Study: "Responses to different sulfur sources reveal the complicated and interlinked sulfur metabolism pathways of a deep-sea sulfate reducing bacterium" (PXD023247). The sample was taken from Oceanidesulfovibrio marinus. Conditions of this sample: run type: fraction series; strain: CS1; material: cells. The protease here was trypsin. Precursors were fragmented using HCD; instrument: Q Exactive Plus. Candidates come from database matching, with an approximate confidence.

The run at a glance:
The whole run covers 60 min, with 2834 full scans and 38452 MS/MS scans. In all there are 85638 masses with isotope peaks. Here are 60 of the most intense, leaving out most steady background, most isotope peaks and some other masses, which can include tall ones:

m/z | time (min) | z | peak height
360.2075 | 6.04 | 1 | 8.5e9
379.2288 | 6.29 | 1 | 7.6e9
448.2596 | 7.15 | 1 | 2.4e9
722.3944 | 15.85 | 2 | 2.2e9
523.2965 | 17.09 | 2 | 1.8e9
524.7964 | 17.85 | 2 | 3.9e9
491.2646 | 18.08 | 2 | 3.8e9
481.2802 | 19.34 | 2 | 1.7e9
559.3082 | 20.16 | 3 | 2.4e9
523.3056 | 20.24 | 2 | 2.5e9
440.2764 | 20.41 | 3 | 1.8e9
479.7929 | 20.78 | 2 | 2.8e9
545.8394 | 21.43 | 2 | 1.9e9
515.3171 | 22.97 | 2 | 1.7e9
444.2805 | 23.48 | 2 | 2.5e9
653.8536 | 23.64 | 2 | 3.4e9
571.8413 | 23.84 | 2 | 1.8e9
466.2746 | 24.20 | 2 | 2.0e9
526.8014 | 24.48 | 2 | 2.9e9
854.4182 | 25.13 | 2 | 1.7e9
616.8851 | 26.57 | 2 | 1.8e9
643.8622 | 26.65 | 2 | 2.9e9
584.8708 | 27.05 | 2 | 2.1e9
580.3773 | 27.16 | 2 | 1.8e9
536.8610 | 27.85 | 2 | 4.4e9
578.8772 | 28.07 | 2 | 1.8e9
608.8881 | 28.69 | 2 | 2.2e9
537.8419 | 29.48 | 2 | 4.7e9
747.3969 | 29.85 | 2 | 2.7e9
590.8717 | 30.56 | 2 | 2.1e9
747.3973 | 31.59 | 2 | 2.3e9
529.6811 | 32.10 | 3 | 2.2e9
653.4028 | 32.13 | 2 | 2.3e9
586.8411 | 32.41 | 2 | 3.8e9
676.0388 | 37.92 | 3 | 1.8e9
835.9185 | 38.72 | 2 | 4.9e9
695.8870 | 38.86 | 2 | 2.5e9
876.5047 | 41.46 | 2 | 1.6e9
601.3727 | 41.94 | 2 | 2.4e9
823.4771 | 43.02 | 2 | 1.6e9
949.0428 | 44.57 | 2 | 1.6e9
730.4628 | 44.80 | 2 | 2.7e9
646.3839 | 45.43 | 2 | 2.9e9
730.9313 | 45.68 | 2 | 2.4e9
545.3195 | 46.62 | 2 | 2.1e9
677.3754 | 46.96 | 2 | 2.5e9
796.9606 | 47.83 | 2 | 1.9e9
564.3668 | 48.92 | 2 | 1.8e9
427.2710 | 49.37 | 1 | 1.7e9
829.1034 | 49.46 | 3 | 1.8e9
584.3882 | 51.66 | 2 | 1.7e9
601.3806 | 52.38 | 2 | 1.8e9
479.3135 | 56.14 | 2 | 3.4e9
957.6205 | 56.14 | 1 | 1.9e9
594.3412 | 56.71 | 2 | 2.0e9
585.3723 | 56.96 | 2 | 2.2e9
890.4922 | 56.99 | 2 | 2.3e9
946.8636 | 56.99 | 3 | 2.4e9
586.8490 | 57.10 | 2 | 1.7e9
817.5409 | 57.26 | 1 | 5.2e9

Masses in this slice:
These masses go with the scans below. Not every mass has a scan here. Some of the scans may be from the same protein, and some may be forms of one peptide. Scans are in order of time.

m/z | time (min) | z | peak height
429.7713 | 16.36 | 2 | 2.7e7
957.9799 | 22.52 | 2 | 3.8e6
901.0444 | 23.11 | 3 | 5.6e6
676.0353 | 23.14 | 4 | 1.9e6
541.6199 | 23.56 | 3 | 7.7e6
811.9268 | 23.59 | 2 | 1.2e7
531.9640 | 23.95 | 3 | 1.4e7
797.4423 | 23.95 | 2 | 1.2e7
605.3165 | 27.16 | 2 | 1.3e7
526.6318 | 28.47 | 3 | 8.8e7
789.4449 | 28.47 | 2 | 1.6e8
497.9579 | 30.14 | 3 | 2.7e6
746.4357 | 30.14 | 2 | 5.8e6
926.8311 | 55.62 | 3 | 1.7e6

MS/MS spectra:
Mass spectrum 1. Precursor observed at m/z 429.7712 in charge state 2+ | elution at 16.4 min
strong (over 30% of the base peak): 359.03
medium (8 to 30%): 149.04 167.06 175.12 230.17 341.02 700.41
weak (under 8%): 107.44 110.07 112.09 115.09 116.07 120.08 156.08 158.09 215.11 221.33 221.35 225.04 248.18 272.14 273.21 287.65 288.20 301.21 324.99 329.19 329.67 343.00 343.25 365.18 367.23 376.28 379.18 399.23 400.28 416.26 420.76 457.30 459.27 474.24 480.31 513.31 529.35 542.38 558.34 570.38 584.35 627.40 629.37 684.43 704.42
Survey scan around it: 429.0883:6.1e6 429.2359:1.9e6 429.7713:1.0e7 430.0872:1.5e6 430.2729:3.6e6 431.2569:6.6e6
Matched peaks: 112.09 is imm(R-NH3) | 158.09 is y1-NH3 | 175.12 is y1 | 215.11 is y2-NH3 | 230.17 is tag ion | 272.14 is y3-NH3 | 273.21 is a1 | 301.21 is b1 | 400.28 is b2 | 420.76 is parent-H2O²⁺ | 457.30 is b3 | 459.27 is y5 | 542.38 is a4 | 558.34 is y6 | 570.38 is b4 | 627.40 is b5 | 684.43 is b6
Call: [TMT6plex]-AVGLGGR (high)
Source protein: Pyruvate:ferredoxin oxidoreductase (nifJ, A0ABX6NC80)

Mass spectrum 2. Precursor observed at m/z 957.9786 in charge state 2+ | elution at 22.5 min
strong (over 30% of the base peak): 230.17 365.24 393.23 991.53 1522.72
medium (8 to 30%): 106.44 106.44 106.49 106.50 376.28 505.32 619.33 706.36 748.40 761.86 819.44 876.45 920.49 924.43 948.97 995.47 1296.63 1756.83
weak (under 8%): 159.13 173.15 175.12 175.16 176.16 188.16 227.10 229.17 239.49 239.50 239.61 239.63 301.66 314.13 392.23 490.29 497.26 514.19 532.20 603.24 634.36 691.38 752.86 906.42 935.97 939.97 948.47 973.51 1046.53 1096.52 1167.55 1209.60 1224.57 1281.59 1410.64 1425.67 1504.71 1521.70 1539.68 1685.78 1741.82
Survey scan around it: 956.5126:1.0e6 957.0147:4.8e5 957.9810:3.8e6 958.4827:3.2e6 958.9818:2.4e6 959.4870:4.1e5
Matched peaks: 227.10 is int(PE) | 230.17 is tag ion | 314.13 is int(PES) | 365.24 is a1 | 376.28 is y1 | 393.23 is b1 | 490.29 is b2 | 505.32 is y2 | 532.20 is int(PESW[Dioxidation]) | 603.24 is int(PESW[Dioxidation]A) | 619.33 is b3 | 634.36 is y3 | 691.38 is y4 | 706.36 is b4 | 748.40 is y5 | 752.86 is y12-H2O²⁺ | 761.86 is y12²⁺ | 819.44 is y6 | 906.42 is b5-H2O | 920.49 is y7 | 924.43 is b5 | 948.97 is parent-H2O²⁺ | 973.51 is y8-H2O | 991.53 is y8 | 995.47 is b6 | 1096.52 is b7 | 1167.55 is b8 | 1209.60 is y9 | 1224.57 is b9 | 1281.59 is b10 | 1296.63 is y10 | 1410.64 is b11 | 1425.67 is y11 | 1504.71 is y12-H2O | 1522.72 is y12 | 1539.68 is b12
Call: [TMT6plex]-YPESW[Dioxidation]ATAGGEEK[TMT6plex] (fairly high)
Source protein: Pyruvate:ferredoxin oxidoreductase (nifJ, A0ABX6NC80)

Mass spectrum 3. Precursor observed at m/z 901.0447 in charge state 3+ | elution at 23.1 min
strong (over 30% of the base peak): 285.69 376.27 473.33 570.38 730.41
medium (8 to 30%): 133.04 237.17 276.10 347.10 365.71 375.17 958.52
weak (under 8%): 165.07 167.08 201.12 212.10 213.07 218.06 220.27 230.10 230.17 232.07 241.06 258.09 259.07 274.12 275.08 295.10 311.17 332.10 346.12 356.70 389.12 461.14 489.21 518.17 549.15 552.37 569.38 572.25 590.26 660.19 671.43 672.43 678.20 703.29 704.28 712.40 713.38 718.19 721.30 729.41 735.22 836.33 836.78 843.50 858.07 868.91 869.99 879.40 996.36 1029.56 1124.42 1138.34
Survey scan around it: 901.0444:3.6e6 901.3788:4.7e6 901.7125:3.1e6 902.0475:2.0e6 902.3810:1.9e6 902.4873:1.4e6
Matched peaks: 133.04 is imm(C(cam)) | 212.10 is b2-CH4SO | 218.06 is int(GC[Carbamidomethyl]) | 230.17 is tag ion | 232.07 is int(C[Carbamidomethyl]A) | 237.17 is y2²⁺ | 258.09 is b2-H2O | 259.07 is b2-NH3 | 274.12 is int(IC[Carbamidomethyl]) | 275.08 is int(NC[Carbamidomethyl]) | 276.10 is b2 | 285.69 is y3²⁺ | 311.17 is b3-CH4SO | 332.10 is int(C[Carbamidomethyl]GN) | 346.12 is int(C[Carbamidomethyl]QG) | 347.10 is int(C[Carbamidomethyl]AD) | 365.71 is y4²⁺ | 375.17 is b3 | 376.27 is y1 | 389.12 is int(GC[Carbamidomethyl]GN) | 461.14 is int(DC[Carbamidomethyl]QG) | 473.33 is y2 | 489.21 is b4 | 552.37 is y3-H2O | 570.38 is y3 | 572.25 is b5-H2O | 590.26 is b5 | 703.29 is b6-H2O | 712.40 is y4-H2O | 713.38 is y4-NH3 | 721.30 is b6 | 730.41 is y4 | 836.33 is b7 | 843.50 is y5 | 958.52 is y6 | 996.36 is b8 | 1029.56 is y7 | 1124.42 is b9
Call: M[Oxidation]QVNTMDC[Carbamidomethyl]QGC[Carbamidomethyl]GNC[Carbamidomethyl]ADIC[Carbamidomethyl]PPK[TMT6plex] (high)
Source protein: Pyruvate:ferredoxin oxidoreductase (nifJ, A0ABX6NC80)

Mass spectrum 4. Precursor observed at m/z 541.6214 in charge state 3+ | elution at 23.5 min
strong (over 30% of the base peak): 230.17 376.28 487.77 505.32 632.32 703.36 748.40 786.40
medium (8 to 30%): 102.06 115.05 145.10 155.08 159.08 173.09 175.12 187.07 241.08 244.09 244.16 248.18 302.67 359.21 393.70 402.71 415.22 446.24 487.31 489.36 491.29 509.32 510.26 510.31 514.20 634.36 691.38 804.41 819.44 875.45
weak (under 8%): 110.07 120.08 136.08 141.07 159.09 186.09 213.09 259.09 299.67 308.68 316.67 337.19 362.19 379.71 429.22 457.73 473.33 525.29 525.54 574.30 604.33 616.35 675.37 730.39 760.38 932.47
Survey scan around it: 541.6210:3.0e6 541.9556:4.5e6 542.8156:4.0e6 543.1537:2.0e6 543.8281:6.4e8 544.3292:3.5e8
Compared with scan 2, this peptide measures about 292.10 Da lighter. The peaks in common include scan 2's y1, y2, y3, y4, y5 and y6. Moved by the same mass: that scan's b5 to 632.32 (b3 here), b6 to 703.36 (b4 here), b7 to 804.41 (b5 here), b8 to 875.45 (b6 here), b9 to 932.47 (b7 here).
Matched peaks: 102.06 is imm(E) | 115.05 is int(GG) | 145.10 is int(AT-CO) | 155.08 is int(AT-H2O) | 159.08 is int(GE-CO) | 159.09 is imm(W) | 173.09 is int(AT) | 186.09 is int(AGG) | 187.07 is int(GE) | 230.17 is tag ion | 241.08 is int(EE-H2O) | 244.09 is int(GGE) | 244.16 is y2-H2O²⁺ | 259.09 is int(EE) | 308.68 is y3-H2O²⁺ | 337.19 is y4-H2O²⁺ | 359.21 is b1 | 376.28 is y1 | 446.24 is b2 | 487.31 is y2-H2O | 505.32 is y2 | 604.33 is a3 | 616.35 is y3-H2O | 632.32 is b3 | 634.36 is y3 | 675.37 is a4 | 691.38 is y4 | 703.36 is b4 | 730.39 is y5-H2O | 748.40 is y5 | 786.40 is b5-H2O | 804.41 is b5 | 819.44 is y6 | 875.45 is b6 | 932.47 is b7
Call: [TMT6plex]-ESWATAGGEEK[TMT6plex] (high)
Source protein: Pyruvate:ferredoxin oxidoreductase (nifJ, A0ABX6NC80)

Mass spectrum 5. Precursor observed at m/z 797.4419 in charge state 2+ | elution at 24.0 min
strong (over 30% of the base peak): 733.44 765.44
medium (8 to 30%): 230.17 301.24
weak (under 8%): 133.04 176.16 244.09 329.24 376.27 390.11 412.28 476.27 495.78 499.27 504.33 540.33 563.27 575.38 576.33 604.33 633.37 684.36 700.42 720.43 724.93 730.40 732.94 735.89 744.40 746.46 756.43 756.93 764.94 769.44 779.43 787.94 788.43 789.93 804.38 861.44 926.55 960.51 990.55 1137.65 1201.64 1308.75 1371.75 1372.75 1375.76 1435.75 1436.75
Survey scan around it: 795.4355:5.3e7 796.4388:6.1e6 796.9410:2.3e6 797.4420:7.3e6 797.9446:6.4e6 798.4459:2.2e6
Matched peaks: 230.17 is tag ion | 301.24 is a1 | 329.24 is b1 | 376.27 is y1 | 412.28 is b2-CH4SO | 476.27 is b2 | 495.78 is y6²⁺ | 504.33 is y2 | 540.33 is b3-CH4SO | 576.33 is a3 | 604.33 is b3 | 633.37 is y3 | 684.36 is b4-NH3 | 746.46 is y4 | 765.44 is parent-CH4SO²⁺ | 788.43 is parent-H2O²⁺ | 926.55 is y6-CH4SO | 990.55 is y6 | 1201.64 is y8-CH4SO
Call: [TMT6plex]-VM[Oxidation]QPM[Oxidation]LEQK[TMT6plex] (high)
Source protein: Pyruvate:ferredoxin oxidoreductase (nifJ, A0ABX6NC80)

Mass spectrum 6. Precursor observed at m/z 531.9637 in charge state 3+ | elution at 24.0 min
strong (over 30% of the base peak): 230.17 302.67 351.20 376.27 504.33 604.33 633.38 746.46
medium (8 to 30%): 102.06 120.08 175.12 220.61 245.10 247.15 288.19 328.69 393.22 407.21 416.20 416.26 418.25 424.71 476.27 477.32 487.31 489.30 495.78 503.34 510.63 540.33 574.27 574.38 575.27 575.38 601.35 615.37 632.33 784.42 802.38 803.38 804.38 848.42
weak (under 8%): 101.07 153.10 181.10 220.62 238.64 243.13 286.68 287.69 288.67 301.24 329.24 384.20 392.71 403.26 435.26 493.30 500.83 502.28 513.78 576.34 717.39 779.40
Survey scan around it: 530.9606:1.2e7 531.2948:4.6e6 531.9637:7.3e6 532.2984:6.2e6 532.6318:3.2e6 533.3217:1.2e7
Same neutral mass as scan 5, in a different charge state and at about the same time. Recurring here: that scan's b1, b2, b3, y1, y2, y3, y4 and y6²⁺.
Matched peaks: 101.07 is imm(Q) | 102.06 is imm(E) | 230.17 is tag ion | 243.13 is int(LE) | 245.10 is int(PM[Oxidation]) | 301.24 is a1 | 329.24 is b1 | 376.27 is y1 | 476.27 is b2 | 487.31 is y2-NH3 | 495.78 is y6²⁺ | 504.33 is y2 | 510.63 is parent-CH4SO³⁺ | 540.33 is b3-CH4SO | 576.34 is a3 | 604.33 is b3 | 615.37 is y3-H2O | 633.38 is y3 | 746.46 is y4 | 784.42 is b5-CH4SO | 848.42 is b5
Call: [TMT6plex]-VM[Oxidation]QPM[Oxidation]LEQK[TMT6plex] (high)
Source protein: Pyruvate:ferredoxin oxidoreductase (nifJ, A0ABX6NC80)

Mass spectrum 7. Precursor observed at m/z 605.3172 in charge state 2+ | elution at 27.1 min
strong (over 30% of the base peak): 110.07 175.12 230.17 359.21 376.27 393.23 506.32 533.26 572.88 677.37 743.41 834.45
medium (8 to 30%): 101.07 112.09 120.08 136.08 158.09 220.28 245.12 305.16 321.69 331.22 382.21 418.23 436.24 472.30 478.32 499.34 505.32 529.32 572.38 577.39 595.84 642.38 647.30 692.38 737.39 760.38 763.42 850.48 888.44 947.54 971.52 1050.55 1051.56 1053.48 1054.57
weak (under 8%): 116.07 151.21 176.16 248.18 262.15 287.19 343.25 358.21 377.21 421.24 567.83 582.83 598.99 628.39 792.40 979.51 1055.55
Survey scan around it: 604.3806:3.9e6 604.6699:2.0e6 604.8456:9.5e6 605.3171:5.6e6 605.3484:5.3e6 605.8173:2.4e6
Matched peaks: 101.07 is imm(Q) | 112.09 is imm(R-NH3) | 120.08 is imm(F) | 158.09 is y1-NH3 | 175.12 is y1 | 230.17 is tag ion | 287.19 is b1 | 305.16 is y2-NH3 | 418.23 is b2 | 533.26 is b3 | 647.30 is b4 | 677.37 is y5 | 760.38 is b5 | 792.40 is y6 | 888.44 is b6
Call: [TMT6plex]-GMDNLQFR (high)
Source protein: Pyruvate:ferredoxin oxidoreductase (nifJ, A0ABX6NC80)
Probably co-isolated: [TMT6plex]-ELGYAAISR/2 at m/z 604.85, with 262.15 is y2 | 472.30 is b2 | 529.32 is b3 | 692.38 is b4 | 737.39 is y7 | 763.42 is b5 | 834.45 is b6 | 850.48 is y8 | 947.54 is b7

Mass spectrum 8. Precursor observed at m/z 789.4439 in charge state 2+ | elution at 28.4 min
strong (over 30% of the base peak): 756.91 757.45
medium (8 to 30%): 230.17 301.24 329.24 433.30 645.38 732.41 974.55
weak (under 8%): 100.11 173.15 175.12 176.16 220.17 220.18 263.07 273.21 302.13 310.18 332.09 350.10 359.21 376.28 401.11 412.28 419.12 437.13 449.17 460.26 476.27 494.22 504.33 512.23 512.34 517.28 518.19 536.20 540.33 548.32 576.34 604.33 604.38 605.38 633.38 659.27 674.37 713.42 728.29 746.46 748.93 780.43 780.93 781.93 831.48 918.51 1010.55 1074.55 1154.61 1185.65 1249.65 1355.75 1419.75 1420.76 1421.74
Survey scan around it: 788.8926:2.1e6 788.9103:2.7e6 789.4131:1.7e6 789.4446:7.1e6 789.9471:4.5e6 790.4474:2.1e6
Against scan 5, the neutral mass is about 16.00 Da lighter. Recurring here: that scan's b1, b2, b3, y1, y2, y3 and y4. Moved by the same mass: that scan's y6 to 974.55.
Matched peaks: 230.17 is tag ion | 301.24 is a1 | 329.24 is b1 | 376.28 is y1 | 412.28 is b2-CH4SO | 476.27 is b2 | 504.33 is y2 | 540.33 is b3-CH4SO | 576.34 is a3 | 604.33 is b3 | 633.38 is y3 | 746.46 is y4 | 757.45 is parent-CH4SO²⁺ | 780.43 is parent-H2O²⁺ | 780.93 is parent-NH3²⁺ | 974.55 is y6 | 1010.55 is b7-CH4SO | 1074.55 is b7 | 1185.65 is y8-CH4SO | 1249.65 is y8
Call: [TMT6plex]-VM[Oxidation]QPMLEQK[TMT6plex] (high)
Source protein: Pyruvate:ferredoxin oxidoreductase (nifJ, A0ABX6NC80)

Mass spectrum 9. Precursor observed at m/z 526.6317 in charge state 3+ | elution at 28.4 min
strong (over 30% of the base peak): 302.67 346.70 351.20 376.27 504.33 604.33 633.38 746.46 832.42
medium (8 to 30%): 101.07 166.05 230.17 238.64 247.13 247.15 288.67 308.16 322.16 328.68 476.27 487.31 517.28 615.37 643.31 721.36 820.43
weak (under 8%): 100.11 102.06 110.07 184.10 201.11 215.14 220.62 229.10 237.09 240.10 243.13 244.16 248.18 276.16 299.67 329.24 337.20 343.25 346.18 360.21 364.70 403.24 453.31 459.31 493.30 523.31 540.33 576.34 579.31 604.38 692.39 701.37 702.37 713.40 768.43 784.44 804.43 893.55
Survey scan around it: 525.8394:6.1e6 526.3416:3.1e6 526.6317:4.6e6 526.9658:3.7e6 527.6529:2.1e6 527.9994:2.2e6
Same neutral mass as scan 8, at another charge and at about the same time. Shared peaks include that scan's b1, b2, b3, y1, y2, y3 and y4.
Matched peaks: 101.07 is imm(Q) | 102.06 is imm(E) | 201.11 is int(PM-CO) | 215.14 is int(LE-CO) | 229.10 is int(PM) | 230.17 is tag ion | 243.13 is int(LE) | 244.16 is y2-NH3²⁺ | 329.24 is b1 | 376.27 is y1 | 476.27 is b2 | 487.31 is y2-NH3 | 504.33 is y2 | 540.33 is b3-CH4SO | 576.34 is a3 | 604.33 is b3 | 615.37 is y3-H2O | 633.38 is y3 | 746.46 is y4 | 768.43 is b5-CH4SO | 804.43 is a5 | 832.42 is b5
Call: [TMT6plex]-VM[Oxidation]QPMLEQK[TMT6plex] (high)
Source protein: Pyruvate:ferredoxin oxidoreductase (nifJ, A0ABX6NC80)

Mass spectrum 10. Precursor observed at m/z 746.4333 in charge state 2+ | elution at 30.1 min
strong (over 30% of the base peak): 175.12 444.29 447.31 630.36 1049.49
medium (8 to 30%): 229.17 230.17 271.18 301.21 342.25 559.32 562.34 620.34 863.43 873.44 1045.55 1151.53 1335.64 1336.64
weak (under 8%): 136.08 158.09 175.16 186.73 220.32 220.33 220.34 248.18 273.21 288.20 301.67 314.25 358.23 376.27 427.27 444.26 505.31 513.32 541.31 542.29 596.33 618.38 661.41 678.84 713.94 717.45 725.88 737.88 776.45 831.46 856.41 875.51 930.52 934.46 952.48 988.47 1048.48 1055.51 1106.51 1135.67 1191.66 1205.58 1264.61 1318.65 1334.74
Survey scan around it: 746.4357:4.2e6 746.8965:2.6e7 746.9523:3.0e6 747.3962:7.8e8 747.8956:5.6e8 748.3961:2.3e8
Matched peaks: 230.17 is tag ion | 273.21 is a1 | 301.21 is b1 | 376.27 is y1 | 447.31 is y2 | 562.34 is y3 | 596.33 is y10²⁺ | 661.41 is y4 | 831.46 is b7 | 930.52 is b8 | 1045.55 is b9 | 1191.66 is y10
Call: [TMT6plex]-APAGFGTVDAK[TMT6plex] (high)
Source protein: Pyruvate:ferredoxin oxidoreductase (nifJ, A0ABX6NC80)

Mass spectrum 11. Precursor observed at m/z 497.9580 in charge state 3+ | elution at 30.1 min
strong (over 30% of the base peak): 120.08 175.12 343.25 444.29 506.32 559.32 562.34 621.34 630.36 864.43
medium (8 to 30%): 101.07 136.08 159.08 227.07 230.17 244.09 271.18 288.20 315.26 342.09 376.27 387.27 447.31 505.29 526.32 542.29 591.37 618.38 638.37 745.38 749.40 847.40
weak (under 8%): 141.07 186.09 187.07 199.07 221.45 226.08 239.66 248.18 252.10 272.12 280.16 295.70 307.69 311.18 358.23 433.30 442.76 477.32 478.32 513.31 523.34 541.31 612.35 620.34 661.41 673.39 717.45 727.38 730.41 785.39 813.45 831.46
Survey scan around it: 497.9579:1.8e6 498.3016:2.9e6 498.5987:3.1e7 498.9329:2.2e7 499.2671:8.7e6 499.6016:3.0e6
The same neutral mass as scan 10, at another charge and at about the same time. Shared peaks include scan 10's b7, y1, y2, y3 and y4.
Matched peaks: 120.08 is imm(F) | 230.17 is tag ion | 376.27 is y1 | 447.31 is y2 | 526.32 is b4 | 562.34 is y3 | 661.41 is y4 | 673.39 is b5 | 730.41 is b6 | 813.45 is b7-H2O | 831.46 is b7
Call: [TMT6plex]-APAGFGTVDAK[TMT6plex] (fairly high)
Source protein: Pyruvate:ferredoxin oxidoreductase (nifJ, A0ABX6NC80)

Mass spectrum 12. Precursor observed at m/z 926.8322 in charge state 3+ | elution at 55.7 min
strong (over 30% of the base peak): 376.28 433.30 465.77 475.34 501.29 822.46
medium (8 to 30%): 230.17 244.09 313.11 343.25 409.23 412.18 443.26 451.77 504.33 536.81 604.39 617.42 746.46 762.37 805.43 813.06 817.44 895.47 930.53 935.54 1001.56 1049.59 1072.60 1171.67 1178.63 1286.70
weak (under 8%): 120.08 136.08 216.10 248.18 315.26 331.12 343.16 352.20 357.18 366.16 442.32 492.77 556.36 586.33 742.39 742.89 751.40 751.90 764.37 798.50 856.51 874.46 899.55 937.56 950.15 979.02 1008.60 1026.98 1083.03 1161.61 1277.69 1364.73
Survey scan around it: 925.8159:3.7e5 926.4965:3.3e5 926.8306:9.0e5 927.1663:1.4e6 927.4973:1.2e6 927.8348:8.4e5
Matched peaks: 216.10 is int(QS) | 230.17 is tag ion | 244.09 is int(DQ) | 313.11 is int(DQS-H2O) | 315.26 is a1 | 331.12 is int(DQS) | 343.16 is int(VDQ) | 343.25 is b1 | 357.18 is int(ENL) | 376.28 is y1 | 442.32 is b2 | 475.34 is y2 | 556.36 is b3 | 604.39 is y3 | 805.43 is y4-NH3 | 817.44 is b5 | 822.46 is y4 | 930.53 is b6 | 935.54 is y5 | 937.56 is b7-CH4SO | 1001.56 is b7 | 1049.59 is y6 | 1072.60 is b8 | 1161.61 is y7-NH3 | 1171.67 is b9 | 1178.63 is y7 | 1277.69 is y8 | 1286.70 is b10 | 1364.73 is y9
Call: [TMT6plex]-IVNM[Oxidation]NIAAVDQSVENLW[Dioxidation]EVK[TMT6plex] (fairly high)
Source protein: Pyruvate:ferredoxin oxidoreductase (nifJ, A0ABX6NC80)

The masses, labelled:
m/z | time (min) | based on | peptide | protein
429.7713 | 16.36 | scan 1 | [TMT6plex]-AVGLGGR | nifJ
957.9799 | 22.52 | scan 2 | [TMT6plex]-YPESW[Dioxidation]ATAGGEEK[TMT6plex] | nifJ
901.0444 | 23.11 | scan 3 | M[Oxidation]QVNTMDC[Carbamidomethyl]QGC[Carbamidomethyl]GNC[Carbamidomethyl]ADIC[Carbamidomethyl]PPK[TMT6plex] | nifJ
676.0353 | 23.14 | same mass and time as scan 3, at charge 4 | M[Oxidation]QVNTMDC[Carbamidomethyl]QGC[Carbamidomethyl]GNC[Carbamidomethyl]ADIC[Carbamidomethyl]PPK[TMT6plex] | nifJ
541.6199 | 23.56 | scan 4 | [TMT6plex]-ESWATAGGEEK[TMT6plex] | nifJ
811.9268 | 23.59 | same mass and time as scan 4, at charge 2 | [TMT6plex]-ESWATAGGEEK[TMT6plex] | nifJ
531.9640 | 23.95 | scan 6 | [TMT6plex]-VM[Oxidation]QPM[Oxidation]LEQK[TMT6plex] | nifJ
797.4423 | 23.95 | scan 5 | [TMT6plex]-VM[Oxidation]QPM[Oxidation]LEQK[TMT6plex] | nifJ
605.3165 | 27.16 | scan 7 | [TMT6plex]-GMDNLQFR | nifJ
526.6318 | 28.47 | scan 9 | [TMT6plex]-VM[Oxidation]QPMLEQK[TMT6plex] | nifJ
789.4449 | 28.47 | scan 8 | [TMT6plex]-VM[Oxidation]QPMLEQK[TMT6plex] | nifJ
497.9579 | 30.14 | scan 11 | [TMT6plex]-APAGFGTVDAK[TMT6plex] | nifJ
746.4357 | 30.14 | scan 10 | [TMT6plex]-APAGFGTVDAK[TMT6plex] | nifJ
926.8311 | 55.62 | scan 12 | [TMT6plex]-IVNM[Oxidation]NIAAVDQSVENLW[Dioxidation]EVK[TMT6plex] | nifJ

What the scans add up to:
- Scans 1, 2, 3, 4, 5, 6, 7, 8, 9, 10, 11 and 12: 8 peptides of Pyruvate:ferredoxin oxidoreductase (nifJ, A0ABX6NC80). These scans cover residues 549-555, 595-627, 639-647, 714-724 and 727-755 of its 1219 residues.